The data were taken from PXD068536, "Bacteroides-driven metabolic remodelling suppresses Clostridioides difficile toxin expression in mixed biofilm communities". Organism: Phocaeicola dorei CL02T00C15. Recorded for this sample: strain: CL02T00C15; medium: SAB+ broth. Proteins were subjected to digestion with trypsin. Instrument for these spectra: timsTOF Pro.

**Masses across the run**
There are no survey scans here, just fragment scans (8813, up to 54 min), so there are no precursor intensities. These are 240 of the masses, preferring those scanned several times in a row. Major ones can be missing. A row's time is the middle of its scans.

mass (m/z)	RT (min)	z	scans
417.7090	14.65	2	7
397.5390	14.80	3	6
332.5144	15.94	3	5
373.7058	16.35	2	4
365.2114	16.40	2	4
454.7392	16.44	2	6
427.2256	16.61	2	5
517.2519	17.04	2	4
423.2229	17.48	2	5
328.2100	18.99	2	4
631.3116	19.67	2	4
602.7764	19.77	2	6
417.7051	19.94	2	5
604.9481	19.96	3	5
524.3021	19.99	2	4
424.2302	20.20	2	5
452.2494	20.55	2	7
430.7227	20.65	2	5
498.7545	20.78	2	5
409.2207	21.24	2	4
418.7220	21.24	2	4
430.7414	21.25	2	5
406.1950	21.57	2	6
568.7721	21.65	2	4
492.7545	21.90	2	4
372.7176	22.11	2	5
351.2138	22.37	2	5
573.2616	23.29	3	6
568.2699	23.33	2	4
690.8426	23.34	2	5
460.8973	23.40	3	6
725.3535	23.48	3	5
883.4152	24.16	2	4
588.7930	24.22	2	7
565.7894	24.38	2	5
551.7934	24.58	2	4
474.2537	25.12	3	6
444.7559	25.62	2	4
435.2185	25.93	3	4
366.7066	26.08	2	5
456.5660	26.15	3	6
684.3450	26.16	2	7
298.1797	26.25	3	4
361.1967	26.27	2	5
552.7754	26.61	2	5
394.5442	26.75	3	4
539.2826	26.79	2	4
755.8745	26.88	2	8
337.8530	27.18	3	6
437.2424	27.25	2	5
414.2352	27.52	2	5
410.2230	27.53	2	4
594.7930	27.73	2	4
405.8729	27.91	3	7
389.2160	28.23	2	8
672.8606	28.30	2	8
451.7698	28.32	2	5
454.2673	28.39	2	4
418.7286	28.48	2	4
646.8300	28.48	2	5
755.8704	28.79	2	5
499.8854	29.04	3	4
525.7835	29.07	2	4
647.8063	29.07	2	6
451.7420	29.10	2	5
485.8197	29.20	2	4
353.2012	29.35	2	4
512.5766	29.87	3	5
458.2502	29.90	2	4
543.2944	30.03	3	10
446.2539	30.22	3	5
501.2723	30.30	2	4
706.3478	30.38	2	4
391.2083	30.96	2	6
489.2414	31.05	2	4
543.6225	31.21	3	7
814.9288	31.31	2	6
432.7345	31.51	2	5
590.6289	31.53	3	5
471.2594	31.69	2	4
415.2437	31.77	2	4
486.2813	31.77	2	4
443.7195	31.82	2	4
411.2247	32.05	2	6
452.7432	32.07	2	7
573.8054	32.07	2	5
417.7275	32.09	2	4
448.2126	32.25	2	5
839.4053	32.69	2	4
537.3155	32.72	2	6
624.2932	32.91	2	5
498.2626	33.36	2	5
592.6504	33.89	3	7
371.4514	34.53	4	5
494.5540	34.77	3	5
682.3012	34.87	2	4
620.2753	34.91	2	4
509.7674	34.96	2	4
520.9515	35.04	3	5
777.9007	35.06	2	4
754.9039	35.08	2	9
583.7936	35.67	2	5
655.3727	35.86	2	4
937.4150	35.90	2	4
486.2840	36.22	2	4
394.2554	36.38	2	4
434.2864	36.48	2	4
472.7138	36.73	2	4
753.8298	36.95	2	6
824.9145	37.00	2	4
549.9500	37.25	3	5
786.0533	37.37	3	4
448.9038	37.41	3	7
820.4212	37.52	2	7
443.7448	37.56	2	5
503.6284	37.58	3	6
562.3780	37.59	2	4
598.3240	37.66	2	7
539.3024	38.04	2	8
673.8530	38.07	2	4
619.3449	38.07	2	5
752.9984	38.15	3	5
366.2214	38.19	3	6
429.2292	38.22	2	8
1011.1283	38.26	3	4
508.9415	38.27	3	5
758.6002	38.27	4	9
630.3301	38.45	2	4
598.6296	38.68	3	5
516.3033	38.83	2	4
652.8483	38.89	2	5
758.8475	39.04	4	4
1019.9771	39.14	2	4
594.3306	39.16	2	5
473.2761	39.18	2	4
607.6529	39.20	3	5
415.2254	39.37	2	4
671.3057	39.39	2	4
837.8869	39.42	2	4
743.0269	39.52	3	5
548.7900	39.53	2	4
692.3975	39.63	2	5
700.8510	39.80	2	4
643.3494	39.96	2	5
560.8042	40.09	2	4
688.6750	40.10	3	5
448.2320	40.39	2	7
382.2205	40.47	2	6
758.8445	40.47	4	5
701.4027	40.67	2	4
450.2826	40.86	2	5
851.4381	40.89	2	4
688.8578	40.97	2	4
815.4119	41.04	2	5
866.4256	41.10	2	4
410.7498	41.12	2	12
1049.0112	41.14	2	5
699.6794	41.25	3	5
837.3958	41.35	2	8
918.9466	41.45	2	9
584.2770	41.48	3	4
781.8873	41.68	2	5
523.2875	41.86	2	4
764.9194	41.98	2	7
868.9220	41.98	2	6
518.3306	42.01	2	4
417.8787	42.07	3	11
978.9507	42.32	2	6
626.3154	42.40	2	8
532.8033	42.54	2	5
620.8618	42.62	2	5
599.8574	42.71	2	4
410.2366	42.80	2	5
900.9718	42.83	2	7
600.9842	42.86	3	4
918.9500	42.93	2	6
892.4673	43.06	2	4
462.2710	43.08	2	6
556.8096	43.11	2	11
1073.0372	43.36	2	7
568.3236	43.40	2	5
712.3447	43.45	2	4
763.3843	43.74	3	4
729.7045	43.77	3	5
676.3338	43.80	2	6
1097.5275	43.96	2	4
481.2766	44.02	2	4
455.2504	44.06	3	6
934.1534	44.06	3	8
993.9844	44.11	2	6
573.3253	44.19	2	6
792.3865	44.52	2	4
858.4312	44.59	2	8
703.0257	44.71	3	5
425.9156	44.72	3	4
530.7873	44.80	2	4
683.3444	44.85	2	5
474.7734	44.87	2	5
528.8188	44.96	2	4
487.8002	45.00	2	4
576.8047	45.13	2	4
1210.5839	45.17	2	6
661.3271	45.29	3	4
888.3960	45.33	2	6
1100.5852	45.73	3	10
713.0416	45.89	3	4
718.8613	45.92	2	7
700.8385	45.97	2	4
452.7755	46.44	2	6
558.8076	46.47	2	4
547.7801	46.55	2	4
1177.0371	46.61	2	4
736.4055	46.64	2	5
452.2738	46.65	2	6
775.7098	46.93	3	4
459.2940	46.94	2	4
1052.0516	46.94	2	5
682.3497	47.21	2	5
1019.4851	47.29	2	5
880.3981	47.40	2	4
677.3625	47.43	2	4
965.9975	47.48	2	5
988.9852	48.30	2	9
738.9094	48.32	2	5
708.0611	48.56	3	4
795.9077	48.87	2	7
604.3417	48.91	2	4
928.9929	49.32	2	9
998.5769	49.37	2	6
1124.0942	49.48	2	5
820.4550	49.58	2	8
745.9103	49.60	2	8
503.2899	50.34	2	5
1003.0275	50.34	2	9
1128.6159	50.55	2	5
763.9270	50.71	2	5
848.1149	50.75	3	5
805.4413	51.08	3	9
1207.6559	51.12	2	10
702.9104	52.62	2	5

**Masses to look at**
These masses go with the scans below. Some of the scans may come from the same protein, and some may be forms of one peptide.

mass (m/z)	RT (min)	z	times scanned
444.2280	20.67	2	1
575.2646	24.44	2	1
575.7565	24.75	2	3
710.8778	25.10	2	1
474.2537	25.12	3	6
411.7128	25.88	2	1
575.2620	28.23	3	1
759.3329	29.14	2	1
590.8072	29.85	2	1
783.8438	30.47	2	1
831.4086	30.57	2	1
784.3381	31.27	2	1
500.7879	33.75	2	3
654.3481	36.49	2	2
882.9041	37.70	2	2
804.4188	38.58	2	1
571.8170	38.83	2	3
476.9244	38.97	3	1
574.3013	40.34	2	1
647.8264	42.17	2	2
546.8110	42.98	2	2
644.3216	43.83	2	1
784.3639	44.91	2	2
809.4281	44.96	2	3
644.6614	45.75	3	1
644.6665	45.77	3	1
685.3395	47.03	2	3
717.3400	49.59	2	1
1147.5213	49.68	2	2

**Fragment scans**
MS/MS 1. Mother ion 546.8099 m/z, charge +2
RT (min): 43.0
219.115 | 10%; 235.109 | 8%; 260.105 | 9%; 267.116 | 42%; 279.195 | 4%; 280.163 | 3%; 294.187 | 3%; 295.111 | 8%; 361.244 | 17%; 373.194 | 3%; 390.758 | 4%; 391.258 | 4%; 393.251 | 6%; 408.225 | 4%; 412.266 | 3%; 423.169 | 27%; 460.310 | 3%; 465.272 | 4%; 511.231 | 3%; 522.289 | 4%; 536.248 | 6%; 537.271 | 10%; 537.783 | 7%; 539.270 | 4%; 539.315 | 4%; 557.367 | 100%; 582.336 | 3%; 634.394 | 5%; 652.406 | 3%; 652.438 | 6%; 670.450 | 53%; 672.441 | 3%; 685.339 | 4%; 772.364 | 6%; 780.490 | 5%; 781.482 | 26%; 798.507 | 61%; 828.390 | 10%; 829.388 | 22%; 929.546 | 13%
Match: YMQIPVTIK
Assignment confidence: 0.99
Source protein: DUF5033 domain-containing protein (E1I98_23340, A0A076IW22)
Ion assignments:
y3+: 361.244
y4+: 460.310
y5+: 557.367
y6+: 670.450
y7+: 798.507
y8+: 929.546
y8++: 465.272
b2+: 295.111
b3+: 423.169
b4+: 536.248
y6-H2O+: 652.438
y7-H2O+: 780.490
y7-NH3+: 781.482
a2+: 267.116
internal-MQ: 260.105

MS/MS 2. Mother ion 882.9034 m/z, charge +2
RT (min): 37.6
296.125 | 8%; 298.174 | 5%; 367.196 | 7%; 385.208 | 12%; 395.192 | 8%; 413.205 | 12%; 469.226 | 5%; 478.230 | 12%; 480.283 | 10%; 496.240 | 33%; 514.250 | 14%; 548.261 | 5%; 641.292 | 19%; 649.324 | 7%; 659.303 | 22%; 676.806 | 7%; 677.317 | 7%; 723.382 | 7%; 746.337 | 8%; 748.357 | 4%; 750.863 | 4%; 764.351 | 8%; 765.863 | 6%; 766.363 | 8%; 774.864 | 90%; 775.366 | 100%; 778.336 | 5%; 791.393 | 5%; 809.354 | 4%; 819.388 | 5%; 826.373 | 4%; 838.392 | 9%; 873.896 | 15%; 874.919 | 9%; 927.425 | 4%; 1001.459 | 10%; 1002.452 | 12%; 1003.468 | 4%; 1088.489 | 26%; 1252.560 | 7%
Match: ESPVTYSYDNEGYLK
Assignment confidence: 0.99
Source protein: DUF4595 domain-containing protein (E1I98_18040, A0A4R4GCP0)
Ion assignments:
y4+: 480.283
y7+: 838.392
y8+: 1001.459
y9+: 1088.489
y11++: 676.806
y13++: 774.864
b4+: 413.205
b5+: 514.250
b6+: 677.317
b7+: 764.351
b8+: 927.425
y13-H2O++: 765.863
y13-NH3++: 766.363
b3-H2O+: 296.125
b4-H2O+: 395.192
b5-H2O+: 496.240
b6-H2O+: 659.303
b7-H2O+: 746.337
a4+: 385.208
a6+: 649.324
prec-H2O++: 873.896
internal-PVT: 298.174
y13++ iso1: 775.366

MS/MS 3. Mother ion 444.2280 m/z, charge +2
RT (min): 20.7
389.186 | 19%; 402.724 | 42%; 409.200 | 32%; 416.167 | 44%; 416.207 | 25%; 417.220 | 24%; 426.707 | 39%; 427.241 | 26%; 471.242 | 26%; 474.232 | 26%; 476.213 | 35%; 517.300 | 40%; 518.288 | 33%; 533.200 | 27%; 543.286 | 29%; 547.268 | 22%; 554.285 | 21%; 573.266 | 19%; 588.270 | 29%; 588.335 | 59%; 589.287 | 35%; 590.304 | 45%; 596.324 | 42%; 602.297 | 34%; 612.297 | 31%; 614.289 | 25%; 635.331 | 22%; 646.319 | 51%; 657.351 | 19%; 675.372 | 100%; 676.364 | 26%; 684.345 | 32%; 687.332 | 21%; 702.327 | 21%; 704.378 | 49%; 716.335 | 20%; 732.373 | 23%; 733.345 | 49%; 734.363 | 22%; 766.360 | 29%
Match: DPSAGEAIK
Assignment confidence: 0.90
Source protein: Peptidase M75 (GKD17_08510, A0A858XLF7)
Ion assignments:
y5+: 517.300
y6+: 588.335
y7+: 675.372
y7-H2O+: 657.351

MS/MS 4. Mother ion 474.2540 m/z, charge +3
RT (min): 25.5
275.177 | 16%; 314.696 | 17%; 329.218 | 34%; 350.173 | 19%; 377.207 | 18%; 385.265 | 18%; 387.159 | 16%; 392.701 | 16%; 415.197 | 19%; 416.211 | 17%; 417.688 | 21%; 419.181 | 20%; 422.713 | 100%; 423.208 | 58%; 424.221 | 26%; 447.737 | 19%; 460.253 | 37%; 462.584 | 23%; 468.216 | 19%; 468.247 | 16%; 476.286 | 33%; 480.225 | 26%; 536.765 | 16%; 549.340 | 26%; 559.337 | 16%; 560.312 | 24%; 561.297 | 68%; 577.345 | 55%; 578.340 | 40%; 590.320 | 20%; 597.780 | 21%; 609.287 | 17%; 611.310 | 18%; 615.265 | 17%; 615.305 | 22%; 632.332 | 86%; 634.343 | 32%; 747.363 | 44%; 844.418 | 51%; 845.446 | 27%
Match: KVTFTPDATNAQK
Assignment confidence: 0.99
Source protein: DUF4925 domain-containing protein (E1I98_18895, A0A1Y4PBX1)
Ion assignments:
y2+: 275.177
y4+: 460.253
y5+: 561.297
y6+: 632.332
y7+: 747.363
y8+: 844.418
y8++: 422.713
b3+: 329.218
b4+: 476.286
b5+: 577.345
y6-NH3+: 615.305
b5-NH3+: 560.312
a5+: 549.340
prec-H2O+++: 468.247
internal-TFT: 350.173
internal-TNAQ: 415.197

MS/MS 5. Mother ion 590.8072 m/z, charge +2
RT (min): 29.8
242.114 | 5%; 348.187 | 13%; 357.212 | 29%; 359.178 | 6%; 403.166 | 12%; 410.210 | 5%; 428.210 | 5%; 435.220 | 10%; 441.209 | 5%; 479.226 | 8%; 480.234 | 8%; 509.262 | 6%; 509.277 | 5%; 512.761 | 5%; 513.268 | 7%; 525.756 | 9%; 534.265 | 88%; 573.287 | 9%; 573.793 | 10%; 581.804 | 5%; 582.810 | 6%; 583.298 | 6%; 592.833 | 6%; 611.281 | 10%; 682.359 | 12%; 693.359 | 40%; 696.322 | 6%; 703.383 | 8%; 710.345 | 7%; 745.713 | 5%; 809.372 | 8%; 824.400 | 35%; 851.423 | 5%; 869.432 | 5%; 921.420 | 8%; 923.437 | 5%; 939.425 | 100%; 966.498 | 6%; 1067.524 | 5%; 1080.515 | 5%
Match: LKDMTLMGGSK
Assignment confidence: 0.99
Source protein: DUF4595 domain-containing protein (E1I98_18040, A0A4R4GCP0)
Ion assignments:
y4+: 348.187
y5+: 479.226
y7+: 693.359
y8+: 824.400
y9+: 939.425
y10+: 1067.524
y10++: 534.265
b3+: 357.212
y9-H2O+: 921.420
y10-NH3++: 525.756
prec-H2O++: 581.804

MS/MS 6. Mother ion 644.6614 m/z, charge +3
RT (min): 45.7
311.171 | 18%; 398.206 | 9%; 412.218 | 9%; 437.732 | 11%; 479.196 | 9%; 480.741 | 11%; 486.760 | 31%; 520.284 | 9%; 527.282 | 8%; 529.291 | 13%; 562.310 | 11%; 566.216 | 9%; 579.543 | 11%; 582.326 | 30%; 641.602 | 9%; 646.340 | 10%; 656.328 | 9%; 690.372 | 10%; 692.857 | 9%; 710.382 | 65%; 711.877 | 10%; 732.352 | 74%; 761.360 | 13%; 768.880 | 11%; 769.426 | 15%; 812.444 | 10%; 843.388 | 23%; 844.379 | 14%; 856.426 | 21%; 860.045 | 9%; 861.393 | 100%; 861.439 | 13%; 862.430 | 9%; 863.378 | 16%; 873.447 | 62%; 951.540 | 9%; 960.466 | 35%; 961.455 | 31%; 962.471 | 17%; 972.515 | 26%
Match: SPVNLAQYVVENDN[Deamidated]QIK
Assignment confidence: 0.45
Runners-up: SPVNLAQYVVEN[Deamidated]DNQIK, 0.25; SPVNLAQYVVENDNQ[Deamidated]IK, 0.10; something else, 0.20
Same sequence; the site is what is uncertain.
Source protein: DUF4925 domain-containing protein (E1I98_18895, A0A1Y4PBX1), if the peptide is right
Ion assignments (first sequence):
y6+: 732.352
y7+: 861.393
y8+: 960.466
y8++: 480.741
b4+: 398.206
b6+: 582.326
b7+: 710.382
b8+: 873.447
b9+: 972.515
y7-H2O+: 843.388
y7-NH3+: 844.379
b8-NH3+: 856.426
internal-PVN: 311.171

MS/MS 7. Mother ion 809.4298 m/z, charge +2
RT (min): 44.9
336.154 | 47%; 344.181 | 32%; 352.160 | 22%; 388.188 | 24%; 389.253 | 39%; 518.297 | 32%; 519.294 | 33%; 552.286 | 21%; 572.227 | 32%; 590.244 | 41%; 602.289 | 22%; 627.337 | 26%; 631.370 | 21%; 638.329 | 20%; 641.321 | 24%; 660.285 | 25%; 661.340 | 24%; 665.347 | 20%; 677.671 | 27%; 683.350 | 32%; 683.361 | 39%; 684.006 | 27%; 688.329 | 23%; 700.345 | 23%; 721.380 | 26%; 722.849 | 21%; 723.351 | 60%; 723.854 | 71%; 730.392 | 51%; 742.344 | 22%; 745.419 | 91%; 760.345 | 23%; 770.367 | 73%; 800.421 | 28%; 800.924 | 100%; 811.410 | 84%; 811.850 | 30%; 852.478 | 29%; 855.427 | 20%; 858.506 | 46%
Match: GTGTASDGLINIELTR
Assignment confidence: 0.99
Source protein: RagB/SusD family nutrient uptake outer membrane protein (QNN11_20065, A0AA95HN50)
Ion assignments:
y3+: 389.253
y4+: 518.297
y5+: 631.370
y6+: 745.419
y7+: 858.506
y14++: 730.392
b5+: 388.188
b7+: 590.244
b9+: 760.345
y14-H2O++: 721.380
b7-H2O+: 572.227
b9-H2O+: 742.344
b10-H2O+: 855.427
prec-H2O++: 800.421
prec-NH3++: 800.924
internal-ELT: 344.181

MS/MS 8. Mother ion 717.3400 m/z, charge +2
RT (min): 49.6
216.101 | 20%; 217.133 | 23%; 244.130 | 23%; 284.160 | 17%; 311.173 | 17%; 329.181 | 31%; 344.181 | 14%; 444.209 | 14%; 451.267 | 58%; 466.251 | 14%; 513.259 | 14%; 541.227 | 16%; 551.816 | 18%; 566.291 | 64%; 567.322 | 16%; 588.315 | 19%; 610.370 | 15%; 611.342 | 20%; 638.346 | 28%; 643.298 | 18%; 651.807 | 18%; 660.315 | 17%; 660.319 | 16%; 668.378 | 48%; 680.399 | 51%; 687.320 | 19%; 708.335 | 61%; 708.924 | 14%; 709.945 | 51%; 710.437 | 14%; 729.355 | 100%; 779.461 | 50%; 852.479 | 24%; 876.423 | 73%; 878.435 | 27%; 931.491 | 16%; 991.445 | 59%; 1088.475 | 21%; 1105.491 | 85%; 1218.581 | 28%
Match: NTLNDFYDYLR
Assignment confidence: 0.99
Source protein: Collagen-like protein (CE91St7_24380, A0A5M5ZZU5)
Ion assignments:
y3+: 451.267
y4+: 566.291
y5+: 729.355
y6+: 876.423
y7+: 991.445
y8+: 1105.491
y9+: 1218.581
y10++: 660.319
b2+: 216.101
b3+: 329.181
y8-NH3+: 1088.475
y10-NH3++: 651.807
b3-H2O+: 311.173
b5-NH3+: 541.227
b6-H2O+: 687.320
prec-H2O++: 708.335
internal-TLND: 444.209

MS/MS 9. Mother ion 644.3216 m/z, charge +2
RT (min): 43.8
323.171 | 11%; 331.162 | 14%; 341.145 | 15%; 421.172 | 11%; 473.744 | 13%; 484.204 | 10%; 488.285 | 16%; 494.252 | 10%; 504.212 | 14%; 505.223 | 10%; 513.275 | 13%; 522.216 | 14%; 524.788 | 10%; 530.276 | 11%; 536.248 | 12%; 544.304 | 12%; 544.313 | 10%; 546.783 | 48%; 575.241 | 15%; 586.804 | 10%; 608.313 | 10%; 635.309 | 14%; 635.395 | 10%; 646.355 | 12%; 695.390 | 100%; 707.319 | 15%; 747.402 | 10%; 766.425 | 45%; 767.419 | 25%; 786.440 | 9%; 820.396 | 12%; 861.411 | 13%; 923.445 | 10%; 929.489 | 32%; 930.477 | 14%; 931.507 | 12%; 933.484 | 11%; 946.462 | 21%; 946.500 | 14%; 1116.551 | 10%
Match: TAGEYAPLFYR
Assignment confidence: 0.90
Source protein: Endonuclease/exonuclease/phosphatase family protein (FSA04_14190, A0A5C6L227)
Ion assignments:
y5+: 695.390
y6+: 766.425
y7+: 929.489
b5+: 522.216
b4-H2O+: 341.145
b5-H2O+: 504.212
b6-H2O+: 575.241
prec-H2O++: 635.309
internal-AGEY: 421.172

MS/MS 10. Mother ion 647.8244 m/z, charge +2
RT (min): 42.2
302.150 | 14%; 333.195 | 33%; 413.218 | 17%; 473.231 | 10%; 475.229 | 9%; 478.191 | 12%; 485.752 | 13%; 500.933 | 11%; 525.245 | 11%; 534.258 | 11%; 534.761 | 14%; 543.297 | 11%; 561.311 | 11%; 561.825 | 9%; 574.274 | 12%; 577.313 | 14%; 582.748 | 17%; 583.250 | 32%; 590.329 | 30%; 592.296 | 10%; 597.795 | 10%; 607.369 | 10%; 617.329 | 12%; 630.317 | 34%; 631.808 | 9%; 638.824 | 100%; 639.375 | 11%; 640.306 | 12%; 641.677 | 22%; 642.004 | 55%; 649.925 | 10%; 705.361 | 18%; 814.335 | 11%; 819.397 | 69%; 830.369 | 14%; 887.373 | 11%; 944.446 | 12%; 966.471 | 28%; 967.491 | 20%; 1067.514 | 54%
Match: no confident match

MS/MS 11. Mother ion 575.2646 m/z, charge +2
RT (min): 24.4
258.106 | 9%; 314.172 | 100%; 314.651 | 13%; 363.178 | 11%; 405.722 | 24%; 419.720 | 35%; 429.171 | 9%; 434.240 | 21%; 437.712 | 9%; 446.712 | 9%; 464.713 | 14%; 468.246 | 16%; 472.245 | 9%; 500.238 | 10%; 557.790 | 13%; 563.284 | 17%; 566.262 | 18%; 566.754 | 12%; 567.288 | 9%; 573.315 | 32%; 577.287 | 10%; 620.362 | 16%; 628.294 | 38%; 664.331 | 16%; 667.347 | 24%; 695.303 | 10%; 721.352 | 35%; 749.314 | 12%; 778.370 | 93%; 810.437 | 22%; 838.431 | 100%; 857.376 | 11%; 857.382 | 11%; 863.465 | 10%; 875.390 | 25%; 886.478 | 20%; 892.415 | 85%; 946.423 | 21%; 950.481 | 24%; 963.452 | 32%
Match: DAANGGTEWTK
Assignment confidence: 0.99
Source protein: DUF4925 domain-containing protein (E1I98_18895, A0A1Y4PBX1)
Ion assignments:
y3+: 434.240
y4+: 563.284
y5+: 664.331
y6+: 721.352
y7+: 778.370
y8+: 892.415
y8++: 446.712
y9+: 963.452
b3+: 258.106
b5+: 429.171
y8-NH3+: 875.390
y9-NH3+: 946.423
prec-H2O++: 566.262
prec-NH3++: 566.754

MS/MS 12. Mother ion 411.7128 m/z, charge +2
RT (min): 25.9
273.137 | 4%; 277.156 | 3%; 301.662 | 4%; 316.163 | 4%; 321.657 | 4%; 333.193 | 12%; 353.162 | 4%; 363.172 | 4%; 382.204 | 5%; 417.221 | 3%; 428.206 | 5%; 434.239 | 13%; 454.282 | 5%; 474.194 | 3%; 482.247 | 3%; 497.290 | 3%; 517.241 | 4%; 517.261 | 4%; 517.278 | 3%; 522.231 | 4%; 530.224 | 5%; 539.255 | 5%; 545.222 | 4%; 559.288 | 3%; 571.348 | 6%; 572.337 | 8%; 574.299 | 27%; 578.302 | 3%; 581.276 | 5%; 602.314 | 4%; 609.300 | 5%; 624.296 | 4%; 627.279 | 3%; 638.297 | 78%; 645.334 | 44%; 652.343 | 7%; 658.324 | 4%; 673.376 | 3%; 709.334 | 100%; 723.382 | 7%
Match: LAGM[Oxidation]TWK
Assignment confidence: 0.99
Source protein: DUF4925 domain-containing protein (E1I98_18895, A0A1Y4PBX1)
Ion assignments:
y2+: 333.193
y3+: 434.239
y4+: 581.276
y5+: 638.297
y6+: 709.334
y2-NH3+: 316.163
y4-CH4SO+: 517.278
y5-CH4SO+: 574.299
y6-CH4SO+: 645.334

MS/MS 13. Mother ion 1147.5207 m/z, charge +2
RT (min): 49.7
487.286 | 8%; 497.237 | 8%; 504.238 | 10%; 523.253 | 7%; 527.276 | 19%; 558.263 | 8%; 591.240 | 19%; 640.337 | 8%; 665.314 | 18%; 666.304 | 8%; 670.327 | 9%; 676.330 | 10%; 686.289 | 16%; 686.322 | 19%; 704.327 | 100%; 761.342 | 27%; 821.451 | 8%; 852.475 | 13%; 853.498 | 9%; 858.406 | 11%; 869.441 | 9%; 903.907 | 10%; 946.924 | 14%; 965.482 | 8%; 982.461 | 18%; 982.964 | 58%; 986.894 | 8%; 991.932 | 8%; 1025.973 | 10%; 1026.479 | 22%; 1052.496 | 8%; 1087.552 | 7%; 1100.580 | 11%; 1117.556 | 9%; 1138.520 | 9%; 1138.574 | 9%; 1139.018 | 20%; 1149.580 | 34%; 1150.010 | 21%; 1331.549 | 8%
Match: DGASPYIGPN[Deamidated]GNWWINTSDTK
Assignment confidence: 0.45
Runners-up: DGASPYIGPNGN[Deamidated]WWINTSDTK, 0.10; something else, 0.45
Same sequence; the site is what is uncertain.
Source protein: Collagen-like protein (CE91St7_24380, A0A5M5ZZU5), if the peptide is right
Ion assignments (first sequence):
y6+: 665.314
y17++: 982.461
y18++: 1025.973
b6+: 591.240
b7+: 704.327
b8+: 761.342
b9+: 858.406
y19-H2O++: 1052.496
b7-H2O+: 686.322
a7+: 676.330
prec-H2O++: 1138.520
prec-NH3++: 1139.018
y18++ iso1: 1026.479

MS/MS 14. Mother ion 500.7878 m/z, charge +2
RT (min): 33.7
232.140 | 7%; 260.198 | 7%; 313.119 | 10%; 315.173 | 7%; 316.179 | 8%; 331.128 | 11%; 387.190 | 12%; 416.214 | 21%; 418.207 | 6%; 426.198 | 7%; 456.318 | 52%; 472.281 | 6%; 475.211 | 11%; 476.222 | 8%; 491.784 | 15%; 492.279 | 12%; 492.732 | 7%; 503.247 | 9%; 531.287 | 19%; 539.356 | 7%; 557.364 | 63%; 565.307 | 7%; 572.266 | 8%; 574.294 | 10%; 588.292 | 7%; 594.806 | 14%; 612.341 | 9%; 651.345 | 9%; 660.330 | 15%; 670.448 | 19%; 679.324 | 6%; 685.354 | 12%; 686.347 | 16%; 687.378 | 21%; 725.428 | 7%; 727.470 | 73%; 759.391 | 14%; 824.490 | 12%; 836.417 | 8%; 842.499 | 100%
Match: GTDGLTPVIK
Assignment confidence: 0.99
Source protein: Collagen-like protein (CE91St7_24380, A0A5M5ZZU5)
Ion assignments:
y2+: 260.198
y4+: 456.318
y5+: 557.364
y6+: 670.448
y7+: 727.470
y8+: 842.499
y9++: 472.281
b4+: 331.128
y5-H2O+: 539.356
y8-H2O+: 824.490
b4-H2O+: 313.119
b5-H2O+: 426.198
prec-H2O++: 491.784
prec-NH3++: 492.279
internal-TDGL: 387.190

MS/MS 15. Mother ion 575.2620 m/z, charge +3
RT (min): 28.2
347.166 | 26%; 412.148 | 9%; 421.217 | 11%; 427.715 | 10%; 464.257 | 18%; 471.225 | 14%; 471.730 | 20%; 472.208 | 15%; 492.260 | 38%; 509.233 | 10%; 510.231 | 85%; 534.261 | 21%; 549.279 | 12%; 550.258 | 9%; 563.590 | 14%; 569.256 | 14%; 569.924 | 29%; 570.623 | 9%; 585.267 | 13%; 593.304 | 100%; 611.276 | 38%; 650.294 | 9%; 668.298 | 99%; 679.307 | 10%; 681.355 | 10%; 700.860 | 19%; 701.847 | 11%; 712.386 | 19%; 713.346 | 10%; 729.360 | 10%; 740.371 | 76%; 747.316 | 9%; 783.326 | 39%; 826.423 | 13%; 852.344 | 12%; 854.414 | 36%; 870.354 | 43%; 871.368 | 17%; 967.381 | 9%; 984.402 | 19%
Match: RTYATFNSDGTYN[Deamidated]GR
Assignment confidence: 0.90
Source protein: Lipocalin family protein (KSU80_16880, A0AB35CBA8)
Ion assignments:
y3+: 347.166
y4+: 510.231
y5+: 611.276
y6+: 668.298
y7+: 783.326
y8+: 870.354
y9+: 984.402
b3+: 421.217
b4+: 492.260
b5+: 593.304
b6+: 740.371
b7+: 854.414
b7++: 427.715
b8++: 471.225
y6-H2O+: 650.294
y8-H2O+: 852.344
y9-NH3+: 967.381
a7+: 826.423
prec-H2O+++: 569.256

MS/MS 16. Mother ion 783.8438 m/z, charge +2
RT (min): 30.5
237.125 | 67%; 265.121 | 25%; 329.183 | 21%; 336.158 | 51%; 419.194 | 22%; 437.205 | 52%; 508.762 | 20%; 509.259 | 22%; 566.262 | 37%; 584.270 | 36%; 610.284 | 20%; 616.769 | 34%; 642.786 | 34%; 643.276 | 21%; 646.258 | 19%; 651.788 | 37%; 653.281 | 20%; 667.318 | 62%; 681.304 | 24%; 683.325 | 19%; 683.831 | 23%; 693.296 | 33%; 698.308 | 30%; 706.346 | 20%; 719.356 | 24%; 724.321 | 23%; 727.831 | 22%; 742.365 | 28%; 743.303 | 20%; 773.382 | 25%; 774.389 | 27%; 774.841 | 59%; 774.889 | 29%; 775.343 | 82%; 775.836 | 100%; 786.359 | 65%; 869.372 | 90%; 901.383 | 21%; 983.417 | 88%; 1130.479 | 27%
Match: TYATFNSDGTYNGR
Assignment confidence: 0.99
Source protein: Lipocalin family protein (KSU80_16880, A0AB35CBA8)
Ion assignments:
y5+: 610.284
y6+: 667.318
y8+: 869.372
y9+: 983.417
y10+: 1130.479
y12++: 651.788
b2+: 265.121
b3+: 336.158
b4+: 437.205
b5+: 584.270
b6+: 698.308
y12-H2O++: 642.786
y12-NH3++: 643.276
y13-H2O++: 724.321
b4-H2O+: 419.194
b5-H2O+: 566.262
a2+: 237.125
prec-H2O++: 774.841
prec-NH3++: 775.343

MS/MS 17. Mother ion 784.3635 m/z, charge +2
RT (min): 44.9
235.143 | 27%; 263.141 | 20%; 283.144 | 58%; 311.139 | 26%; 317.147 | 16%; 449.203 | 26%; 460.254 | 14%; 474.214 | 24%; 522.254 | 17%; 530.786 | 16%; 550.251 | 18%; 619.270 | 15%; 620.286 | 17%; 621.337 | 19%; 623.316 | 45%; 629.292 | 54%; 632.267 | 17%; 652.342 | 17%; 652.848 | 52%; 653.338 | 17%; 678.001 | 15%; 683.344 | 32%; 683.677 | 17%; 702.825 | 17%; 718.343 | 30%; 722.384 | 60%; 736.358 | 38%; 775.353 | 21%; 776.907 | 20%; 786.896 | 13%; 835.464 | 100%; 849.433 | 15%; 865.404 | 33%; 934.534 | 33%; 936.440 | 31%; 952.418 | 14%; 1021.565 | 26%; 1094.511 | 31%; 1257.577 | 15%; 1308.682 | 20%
Match: YFYGTAEDGFEIR
Assignment confidence: 0.99
Source protein: Lipoprotein (RVH45_13235, A0AAE4LUC0)
Ion assignments:
y5+: 621.337
y6+: 736.358
y7+: 865.404
y8+: 936.440
y10+: 1094.511
y11+: 1257.577
y11++: 629.292
y12++: 702.825
b2+: 311.139
b5+: 632.267
y6-H2O+: 718.343
y11-H2O++: 620.286
a2+: 283.144
prec-H2O++: 775.353

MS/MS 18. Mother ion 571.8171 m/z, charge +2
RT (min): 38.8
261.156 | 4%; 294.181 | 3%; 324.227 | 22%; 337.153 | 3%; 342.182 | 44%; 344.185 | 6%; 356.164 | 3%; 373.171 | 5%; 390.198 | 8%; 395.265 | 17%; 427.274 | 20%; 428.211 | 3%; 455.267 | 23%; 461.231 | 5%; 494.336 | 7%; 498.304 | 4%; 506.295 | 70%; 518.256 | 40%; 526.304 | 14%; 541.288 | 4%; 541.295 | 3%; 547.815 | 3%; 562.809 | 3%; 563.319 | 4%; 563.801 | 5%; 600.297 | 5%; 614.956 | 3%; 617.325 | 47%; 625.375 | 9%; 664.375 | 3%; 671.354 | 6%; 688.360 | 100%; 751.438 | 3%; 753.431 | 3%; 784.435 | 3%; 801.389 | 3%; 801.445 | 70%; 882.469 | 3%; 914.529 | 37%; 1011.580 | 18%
Match: MPLIAVGAENK
Assignment confidence: 0.99
Source protein: DUF4925 domain-containing protein (E1I98_18895, A0A1Y4PBX1)
Ion assignments:
y2+: 261.156
y3+: 390.198
y4+: 461.231
y5+: 518.256
y6+: 617.325
y7+: 688.360
y8+: 801.445
y9+: 914.529
y10+: 1011.580
y10++: 506.295
b3+: 342.182
b4+: 455.267
b5+: 526.304
b6+: 625.375
b8+: 753.431
b9+: 882.469
y3-NH3+: 373.171
y6-NH3+: 600.297
a4+: 427.274
prec-H2O++: 562.809
internal-PLI: 324.227
internal-PLIA: 395.265
internal-PLIAV: 494.336

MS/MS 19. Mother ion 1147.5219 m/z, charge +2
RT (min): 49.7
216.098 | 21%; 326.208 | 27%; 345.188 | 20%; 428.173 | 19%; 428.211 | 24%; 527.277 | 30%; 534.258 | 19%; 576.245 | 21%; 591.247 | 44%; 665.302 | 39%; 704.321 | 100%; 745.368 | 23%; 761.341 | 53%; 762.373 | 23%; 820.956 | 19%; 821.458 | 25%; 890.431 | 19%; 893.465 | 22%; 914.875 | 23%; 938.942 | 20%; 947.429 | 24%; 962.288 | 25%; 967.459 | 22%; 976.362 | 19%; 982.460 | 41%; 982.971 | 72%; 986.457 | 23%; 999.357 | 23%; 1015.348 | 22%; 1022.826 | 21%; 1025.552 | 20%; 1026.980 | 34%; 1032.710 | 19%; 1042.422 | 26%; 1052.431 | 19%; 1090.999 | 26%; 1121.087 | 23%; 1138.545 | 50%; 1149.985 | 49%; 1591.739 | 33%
Match: DGASPYIGPN[Deamidated]GNWWINTSDTK
Assignment confidence: 0.30
Runners-up: DGASPYIGPNGN[Deamidated]WWINTSDTK, 0.10; something else, 0.60
Source protein: Collagen-like protein (CE91St7_24380, A0A5M5ZZU5), if the peptide is right
Ion assignments (first sequence):
y6+: 665.302
y17++: 982.460
b5+: 428.173
b6+: 591.247
b7+: 704.321
b8+: 761.341
y8-NH3+: 947.429
a3+: 216.098

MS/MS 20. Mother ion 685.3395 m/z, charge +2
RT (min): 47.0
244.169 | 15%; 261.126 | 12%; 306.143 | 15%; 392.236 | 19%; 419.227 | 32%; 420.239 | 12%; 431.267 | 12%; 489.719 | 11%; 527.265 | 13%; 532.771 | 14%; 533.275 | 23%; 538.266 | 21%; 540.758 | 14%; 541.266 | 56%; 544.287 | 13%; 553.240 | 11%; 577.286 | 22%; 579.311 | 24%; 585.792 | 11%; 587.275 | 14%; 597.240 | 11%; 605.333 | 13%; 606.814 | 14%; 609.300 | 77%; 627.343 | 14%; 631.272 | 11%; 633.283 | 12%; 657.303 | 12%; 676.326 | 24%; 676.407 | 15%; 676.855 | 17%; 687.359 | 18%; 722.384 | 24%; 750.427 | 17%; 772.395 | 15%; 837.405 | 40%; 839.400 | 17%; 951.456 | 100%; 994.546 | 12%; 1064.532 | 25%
Match: SAFLNDIAEAYR
Assignment confidence: 0.99
Source protein: 6-phosphogluconate dehydrogenase, decarboxylating (gnd, A0A4R4GHJ3)
Ion assignments:
y4+: 538.266
y5+: 609.300
y6+: 722.384
y7+: 837.405
y8+: 951.456
y9+: 1064.532
y9++: 532.771
b3+: 306.143
b4+: 419.227
b5+: 533.275
b6-NH3+: 631.272
prec-H2O++: 676.326

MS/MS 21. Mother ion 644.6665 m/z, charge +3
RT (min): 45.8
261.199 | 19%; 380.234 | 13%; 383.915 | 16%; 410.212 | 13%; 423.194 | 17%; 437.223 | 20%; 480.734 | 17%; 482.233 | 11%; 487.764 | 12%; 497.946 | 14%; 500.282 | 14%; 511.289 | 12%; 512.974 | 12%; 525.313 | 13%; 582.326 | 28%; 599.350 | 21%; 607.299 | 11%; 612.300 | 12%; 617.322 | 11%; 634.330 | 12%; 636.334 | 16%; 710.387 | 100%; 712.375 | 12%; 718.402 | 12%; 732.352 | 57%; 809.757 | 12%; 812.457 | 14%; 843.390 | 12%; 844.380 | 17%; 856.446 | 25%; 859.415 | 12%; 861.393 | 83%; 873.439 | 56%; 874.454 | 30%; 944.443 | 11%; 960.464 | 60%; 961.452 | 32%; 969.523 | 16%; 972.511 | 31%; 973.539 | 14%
Match: SPVNLAQYVVEN[Deamidated]DNQIK
Assignment confidence: 0.85
Runners-up: SPVNLAQYVVENDN[Deamidated]QIK, 0.10
Same sequence; the site is what is uncertain.
Source protein: DUF4925 domain-containing protein (E1I98_18895, A0A1Y4PBX1)
Ion assignments (first sequence):
y5+: 617.322
y6+: 732.352
y7+: 861.393
y8+: 960.464
y8++: 480.734
y15++: 874.454
b5+: 511.289
b6+: 582.326
b7+: 710.387
b8+: 873.439
b9+: 972.511
y7-H2O+: 843.390
y7-NH3+: 844.380

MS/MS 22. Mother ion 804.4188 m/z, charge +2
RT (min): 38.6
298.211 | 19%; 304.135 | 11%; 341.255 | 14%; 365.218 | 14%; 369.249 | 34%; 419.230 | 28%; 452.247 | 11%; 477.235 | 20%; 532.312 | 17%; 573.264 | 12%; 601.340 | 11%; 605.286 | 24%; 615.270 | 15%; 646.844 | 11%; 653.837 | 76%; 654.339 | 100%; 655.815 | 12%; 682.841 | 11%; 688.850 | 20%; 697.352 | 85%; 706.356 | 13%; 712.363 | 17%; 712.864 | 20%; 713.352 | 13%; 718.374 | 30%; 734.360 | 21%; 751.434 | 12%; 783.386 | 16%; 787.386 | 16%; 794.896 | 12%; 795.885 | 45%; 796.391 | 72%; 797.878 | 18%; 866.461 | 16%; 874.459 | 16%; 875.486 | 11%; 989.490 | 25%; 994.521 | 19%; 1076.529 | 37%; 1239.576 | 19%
Match: LAIAYSDGVIQNSEK
Assignment confidence: 0.99
Source protein: starch synthase (GKD17_08860, A0A858XLW6)
Ion assignments:
y4+: 477.235
y5+: 605.286
y6+: 718.374
y8+: 874.459
y9+: 989.490
y10+: 1076.529
y11+: 1239.576
y12++: 655.815
y13++: 712.363
b3+: 298.211
b4+: 369.249
b5+: 532.312
b7+: 734.360
b6-H2O+: 601.340
a4+: 341.255
internal-AIAY: 419.230
y13++ iso1: 712.864

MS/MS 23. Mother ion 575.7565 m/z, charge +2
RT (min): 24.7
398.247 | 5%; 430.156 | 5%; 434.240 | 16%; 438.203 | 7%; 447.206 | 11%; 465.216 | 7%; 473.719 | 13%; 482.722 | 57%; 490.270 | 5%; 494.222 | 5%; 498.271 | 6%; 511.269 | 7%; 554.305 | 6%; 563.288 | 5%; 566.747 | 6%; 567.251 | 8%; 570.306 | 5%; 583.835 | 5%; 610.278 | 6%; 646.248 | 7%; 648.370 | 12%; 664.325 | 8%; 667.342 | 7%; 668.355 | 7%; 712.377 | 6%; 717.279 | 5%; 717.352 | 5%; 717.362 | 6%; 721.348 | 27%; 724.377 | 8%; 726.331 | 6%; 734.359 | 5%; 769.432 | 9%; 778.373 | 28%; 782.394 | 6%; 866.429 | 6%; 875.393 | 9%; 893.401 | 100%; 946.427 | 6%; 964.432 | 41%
Against scan 11, this peptide measures about 0.98 Da heavier. Shared peaks include that scan's y3+, y4+, y5+, y6+ and y7+. Shifted by that mass, divided by the ion's charge: scan 11's b5+ to 430.156, y8+ to 893.401, y8++ to 447.206, y9+ to 964.432.
Match: DAAN[Deamidated]GGTEWTK
Assignment confidence: 0.99
Source protein: DUF4925 domain-containing protein (E1I98_18895, A0A1Y4PBX1)
Ion assignments:
y3+: 434.240
y4+: 563.288
y5+: 664.325
y6+: 721.348
y7+: 778.373
y8+: 893.401
y8++: 447.206
y9+: 964.432
y9++: 482.722
b5+: 430.156
b8+: 717.279
y8-H2O+: 875.393
y8-H2O++: 438.203
y9-H2O+: 946.427
y9-H2O++: 473.719
prec-H2O++: 566.747
prec-NH3++: 567.251

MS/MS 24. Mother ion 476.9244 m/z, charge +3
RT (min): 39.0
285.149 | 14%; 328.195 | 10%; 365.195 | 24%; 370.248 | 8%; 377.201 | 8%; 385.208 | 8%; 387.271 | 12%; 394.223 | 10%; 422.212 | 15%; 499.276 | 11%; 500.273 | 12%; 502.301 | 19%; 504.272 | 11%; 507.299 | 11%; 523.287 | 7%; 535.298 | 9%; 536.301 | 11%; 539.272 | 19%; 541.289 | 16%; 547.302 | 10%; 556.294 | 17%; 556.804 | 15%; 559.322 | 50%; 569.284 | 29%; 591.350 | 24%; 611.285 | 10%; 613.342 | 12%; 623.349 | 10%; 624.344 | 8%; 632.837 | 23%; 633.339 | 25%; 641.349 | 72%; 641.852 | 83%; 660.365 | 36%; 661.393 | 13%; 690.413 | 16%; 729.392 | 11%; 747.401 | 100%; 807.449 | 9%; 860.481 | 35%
Match: FGINHISTGDVLR
Assignment confidence: 0.99
Source protein: Adenylate kinase (adk, A0A076IYM2)
Ion assignments:
y3+: 387.271
y4+: 502.301
y5+: 559.322
y6+: 660.365
y7+: 747.401
y8+: 860.481
y9++: 499.276
y10++: 556.294
y12++: 641.349
b5+: 569.284
b5++: 285.149
b7++: 385.208
y3-NH3+: 370.248
y7-H2O+: 729.392
y7-H2O++: 365.195
y10-H2O++: 547.302
y12-NH3++: 632.837
a5+: 541.289
y12-NH3++ iso1: 633.339
y12++ iso1: 641.852

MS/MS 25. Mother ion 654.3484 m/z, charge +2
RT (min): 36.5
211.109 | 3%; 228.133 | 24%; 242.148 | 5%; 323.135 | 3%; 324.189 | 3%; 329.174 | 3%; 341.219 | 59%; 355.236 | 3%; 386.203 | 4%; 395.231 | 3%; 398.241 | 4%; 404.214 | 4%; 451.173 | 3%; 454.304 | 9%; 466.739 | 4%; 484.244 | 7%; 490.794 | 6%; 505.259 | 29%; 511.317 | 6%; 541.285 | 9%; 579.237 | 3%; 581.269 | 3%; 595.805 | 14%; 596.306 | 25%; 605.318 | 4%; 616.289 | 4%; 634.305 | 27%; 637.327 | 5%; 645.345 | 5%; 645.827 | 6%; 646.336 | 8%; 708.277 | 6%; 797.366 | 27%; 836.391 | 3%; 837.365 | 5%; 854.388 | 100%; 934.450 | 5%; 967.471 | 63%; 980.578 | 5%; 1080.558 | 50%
Match: VQLLGYETQEK
Assignment confidence: 0.99
Source protein: TonB-dependent receptor (QNN11_10990, A0AA95HY19)
Ion assignments:
y3+: 404.214
y4+: 505.259
y5+: 634.305
y6+: 797.366
y7+: 854.388
y8+: 967.471
y8++: 484.244
y9+: 1080.558
b2+: 228.133
b3+: 341.219
b4+: 454.304
b5+: 511.317
y3-H2O+: 386.203
y5-H2O+: 616.289
y7-NH3+: 837.365
y10-H2O++: 595.805
y10-NH3++: 596.306
b2-NH3+: 211.109
b3-NH3+: 324.189
prec-H2O++: 645.345
prec-NH3++: 645.827
internal-QL: 242.148
internal-QLL: 355.236

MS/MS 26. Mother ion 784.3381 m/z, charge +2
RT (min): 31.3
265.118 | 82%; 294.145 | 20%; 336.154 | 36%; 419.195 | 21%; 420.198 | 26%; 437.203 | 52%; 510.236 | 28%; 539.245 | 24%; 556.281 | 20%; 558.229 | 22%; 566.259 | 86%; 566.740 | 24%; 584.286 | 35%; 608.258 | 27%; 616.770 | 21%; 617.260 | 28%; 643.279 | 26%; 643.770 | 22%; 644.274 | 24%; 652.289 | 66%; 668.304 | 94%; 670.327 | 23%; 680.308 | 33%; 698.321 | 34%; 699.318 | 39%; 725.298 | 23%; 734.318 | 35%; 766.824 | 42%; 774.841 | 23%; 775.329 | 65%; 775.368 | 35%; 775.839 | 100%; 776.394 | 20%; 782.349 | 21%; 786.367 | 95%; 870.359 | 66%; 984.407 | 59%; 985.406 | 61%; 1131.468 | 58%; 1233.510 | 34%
Relative to scan 16, this peptide measures about 0.99 Da heavier. Shared peaks include that scan's b2+, b3+, b4+ and b6+. Moved by the same mass, divided by the ion's charge: that scan's y6+ to 668.304, y8+ to 870.359, y9+ to 984.407, y10+ to 1131.468, y12++ to 652.289.
Match: TYATFNSDGTYN[Deamidated]GR
Assignment confidence: 0.90
Source protein: Lipocalin family protein (KSU80_16880, A0AB35CBA8)
Ion assignments:
y4+: 510.236
y6+: 668.304
y8+: 870.359
y9+: 984.407
y10+: 1131.468
y11++: 616.770
y12++: 652.289
b2+: 265.118
b3+: 336.154
b4+: 437.203
b5+: 584.286
b6+: 698.321
y11-NH3++: 608.258
y12-H2O++: 643.279
y12-NH3++: 643.770
y13-NH3++: 725.298
b4-H2O+: 419.195
b5-H2O+: 566.259
b6-H2O+: 680.308
a5+: 556.281
a6+: 670.327
prec-H2O++: 775.329
prec-NH3++: 775.839
y12-NH3++ iso1: 644.274
y9+ iso1: 985.406

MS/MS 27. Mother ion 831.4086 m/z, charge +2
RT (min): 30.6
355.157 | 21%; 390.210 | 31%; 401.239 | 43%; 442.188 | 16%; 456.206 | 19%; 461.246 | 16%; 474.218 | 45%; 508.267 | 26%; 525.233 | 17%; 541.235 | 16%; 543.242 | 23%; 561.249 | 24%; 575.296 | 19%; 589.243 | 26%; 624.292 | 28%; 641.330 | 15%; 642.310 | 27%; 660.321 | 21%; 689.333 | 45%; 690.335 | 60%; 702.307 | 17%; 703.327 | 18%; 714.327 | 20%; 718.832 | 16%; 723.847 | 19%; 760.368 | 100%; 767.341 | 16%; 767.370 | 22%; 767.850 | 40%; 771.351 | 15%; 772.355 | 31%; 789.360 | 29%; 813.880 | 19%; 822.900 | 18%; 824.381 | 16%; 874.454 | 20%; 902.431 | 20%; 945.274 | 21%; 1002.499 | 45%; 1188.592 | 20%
Match: TVSDASVEIANNATNR
Assignment confidence: 0.99
Source protein: Carboxypeptidase-like regulatory domain-containing protein (KSU80_08280, A0AB35C400)
Ion assignments:
y3+: 390.210
y4+: 461.246
y5+: 575.296
y6+: 689.333
y7+: 760.368
y9+: 1002.499
y11+: 1188.592
b5+: 474.218
b6+: 561.249
b7+: 660.321
b8+: 789.360
b5-H2O+: 456.206
b6-H2O+: 543.242
b7-H2O+: 642.310
b8-H2O+: 771.351
prec-NH3++: 822.900

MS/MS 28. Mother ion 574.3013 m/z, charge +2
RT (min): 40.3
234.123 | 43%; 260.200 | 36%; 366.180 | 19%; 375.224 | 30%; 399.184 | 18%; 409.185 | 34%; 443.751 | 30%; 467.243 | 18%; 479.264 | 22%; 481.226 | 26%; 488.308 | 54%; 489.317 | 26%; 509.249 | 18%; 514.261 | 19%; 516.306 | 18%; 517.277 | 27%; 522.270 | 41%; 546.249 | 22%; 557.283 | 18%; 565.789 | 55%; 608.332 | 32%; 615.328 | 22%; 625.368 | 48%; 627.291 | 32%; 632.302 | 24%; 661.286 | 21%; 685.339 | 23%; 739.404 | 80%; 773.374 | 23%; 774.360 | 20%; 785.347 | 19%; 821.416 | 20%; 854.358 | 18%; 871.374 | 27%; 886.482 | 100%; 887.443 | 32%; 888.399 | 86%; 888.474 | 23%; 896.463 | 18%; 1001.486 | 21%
Match: NFFNHIDIK
Assignment confidence: 0.99
Source protein: Glucosamine-6-phosphate deaminase (nagB, A0A5C6KSB9)
Ion assignments:
y2+: 260.200
y3+: 375.224
y4+: 488.308
y5+: 625.368
y6+: 739.404
y7+: 886.482
y8++: 517.277
b3+: 409.185
b6+: 773.374
b7+: 888.399
b8+: 1001.486
b7-NH3+: 871.374
a2+: 234.123
prec-NH3++: 565.789
internal-HID: 366.180
internal-HIDI: 479.264
internal-FFNH: 546.249

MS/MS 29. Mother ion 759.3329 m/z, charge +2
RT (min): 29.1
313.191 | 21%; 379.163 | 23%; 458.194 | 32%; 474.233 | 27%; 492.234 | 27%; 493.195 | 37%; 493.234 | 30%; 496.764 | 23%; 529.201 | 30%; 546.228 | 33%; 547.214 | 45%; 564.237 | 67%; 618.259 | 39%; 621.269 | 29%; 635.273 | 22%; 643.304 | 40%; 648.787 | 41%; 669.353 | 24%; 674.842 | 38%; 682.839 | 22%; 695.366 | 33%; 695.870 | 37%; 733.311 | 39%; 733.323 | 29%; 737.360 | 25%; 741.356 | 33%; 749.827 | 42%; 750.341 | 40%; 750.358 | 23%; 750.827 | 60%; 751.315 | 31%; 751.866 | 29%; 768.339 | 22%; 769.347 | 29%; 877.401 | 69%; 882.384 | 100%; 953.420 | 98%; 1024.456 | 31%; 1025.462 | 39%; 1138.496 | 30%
Match: no reliable match

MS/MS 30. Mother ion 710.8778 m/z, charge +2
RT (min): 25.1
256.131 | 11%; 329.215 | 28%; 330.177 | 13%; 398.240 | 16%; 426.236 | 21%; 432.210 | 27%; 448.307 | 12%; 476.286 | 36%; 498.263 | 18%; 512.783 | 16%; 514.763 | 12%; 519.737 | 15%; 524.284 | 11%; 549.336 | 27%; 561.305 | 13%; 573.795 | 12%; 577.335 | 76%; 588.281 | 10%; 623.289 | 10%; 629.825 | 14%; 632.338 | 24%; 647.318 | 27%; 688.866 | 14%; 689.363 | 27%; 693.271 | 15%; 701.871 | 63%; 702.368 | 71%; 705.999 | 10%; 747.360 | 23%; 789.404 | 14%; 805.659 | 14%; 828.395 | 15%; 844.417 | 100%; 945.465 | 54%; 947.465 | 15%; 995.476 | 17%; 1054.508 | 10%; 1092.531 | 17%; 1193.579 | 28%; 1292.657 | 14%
The same neutral mass as scan 4, in a different charge state and at about the same time. Recurring here: scan 4's b3+, b4+, b5+, y5+, y6+, y7+ and y8+.
Match: KVTFTPDATNAQK
Assignment confidence: 0.99
Source protein: DUF4925 domain-containing protein (E1I98_18895, A0A1Y4PBX1)
Ion assignments:
y5+: 561.305
y6+: 632.338
y7+: 747.360
y8+: 844.417
y9+: 945.465
y10+: 1092.531
y11+: 1193.579
y12+: 1292.657
b3+: 329.215
b4+: 476.286
b5+: 577.335
b7+: 789.404
b11++: 573.795
y11-H2O++: 588.281
prec-H2O++: 701.871
prec-NH3++: 702.368

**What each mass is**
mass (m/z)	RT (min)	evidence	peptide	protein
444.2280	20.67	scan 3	DPSAGEAIK	Peptidase M75 (A0A858XLF7)
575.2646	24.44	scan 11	DAANGGTEWTK	DUF4925 domain-containing protein (A0A1Y4PBX1)
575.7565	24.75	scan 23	DAAN[Deamidated]GGTEWTK	DUF4925 domain-containing protein (A0A1Y4PBX1)
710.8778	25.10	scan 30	KVTFTPDATNAQK	DUF4925 domain-containing protein (A0A1Y4PBX1)
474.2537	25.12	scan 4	KVTFTPDATNAQK	DUF4925 domain-containing protein (A0A1Y4PBX1)
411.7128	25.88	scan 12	LAGM[Oxidation]TWK	DUF4925 domain-containing protein (A0A1Y4PBX1)
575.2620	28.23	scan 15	RTYATFNSDGTYN[Deamidated]GR	Lipocalin family protein (A0AB35CBA8)
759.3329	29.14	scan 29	no label	-
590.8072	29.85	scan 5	LKDMTLMGGSK	DUF4595 domain-containing protein (A0A4R4GCP0)
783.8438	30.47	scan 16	TYATFNSDGTYNGR	Lipocalin family protein (A0AB35CBA8)
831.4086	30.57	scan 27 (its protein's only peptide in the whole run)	TVSDASVEIANNATNR	Carboxypeptidase-like regulatory domain-containing protein (A0AB35C400) (rests on one peptide)
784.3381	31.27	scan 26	TYATFNSDGTYN[Deamidated]GR	Lipocalin family protein (A0AB35CBA8)
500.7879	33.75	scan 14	GTDGLTPVIK	Collagen-like protein (A0A5M5ZZU5)
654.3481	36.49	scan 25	VQLLGYETQEK	TonB-dependent receptor (A0AA95HY19)
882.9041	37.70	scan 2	ESPVTYSYDNEGYLK	DUF4595 domain-containing protein (A0A4R4GCP0)
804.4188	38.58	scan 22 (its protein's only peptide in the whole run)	LAIAYSDGVIQNSEK	starch synthase (A0A858XLW6) (rests on one peptide)
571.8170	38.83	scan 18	MPLIAVGAENK	DUF4925 domain-containing protein (A0A1Y4PBX1)
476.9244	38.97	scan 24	FGINHISTGDVLR	adk
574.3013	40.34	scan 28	NFFNHIDIK	nagB
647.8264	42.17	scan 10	no label	-
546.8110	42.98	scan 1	YMQIPVTIK	DUF5033 domain-containing protein (A0A076IW22)
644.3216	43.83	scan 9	TAGEYAPLFYR	Endonuclease/exonuclease/phosphatase family protein (A0A5C6L227)
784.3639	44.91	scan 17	YFYGTAEDGFEIR	Lipoprotein (A0AAE4LUC0)
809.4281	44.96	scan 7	GTGTASDGLINIELTR	RagB/SusD family nutrient uptake outer membrane protein (A0AA95HN50)
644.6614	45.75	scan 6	SPVNLAQYVVENDN[Deamidated]QIK (only a guess)	DUF4925 domain-containing protein (A0A1Y4PBX1), if the peptide is right
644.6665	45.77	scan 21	SPVNLAQYVVEN[Deamidated]DNQIK (site uncertain)	DUF4925 domain-containing protein (A0A1Y4PBX1)
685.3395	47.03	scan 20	SAFLNDIAEAYR	gnd
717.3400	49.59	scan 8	NTLNDFYDYLR	Collagen-like protein (A0A5M5ZZU5)
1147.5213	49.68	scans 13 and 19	DGASPYIGPN[Deamidated]GNWWINTSDTK (only a guess)	Collagen-like protein (A0A5M5ZZU5), if the peptide is right

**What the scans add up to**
- Scans 2 and 5: 2 peptides of DUF4595 domain-containing protein (E1I98_18040, A0A4R4GCP0). These scans cover residues 123-137 and 235-245 of its 263 residues.
- Scans 4, 11, 12, 18, 21, 23 and 30: 5 peptides of DUF4925 domain-containing protein (E1I98_18895, A0A1Y4PBX1). These scans cover residues 57-69, 162-168, 212-222 and 250-277 of its 400 residues. Scan 6 may belong here too.
- Scans 8 and 14: 2 peptides of Collagen-like protein (CE91St7_24380, A0A5M5ZZU5). These scans cover residues 298-307 and 492-502 of its 932 residues. Scans 13 and 19 may belong here too.
- Scans 15, 16 and 26: 2 peptides of Lipocalin family protein (KSU80_16880, A0AB35CBA8). These scans cover residues 52-66 of its 123 residues.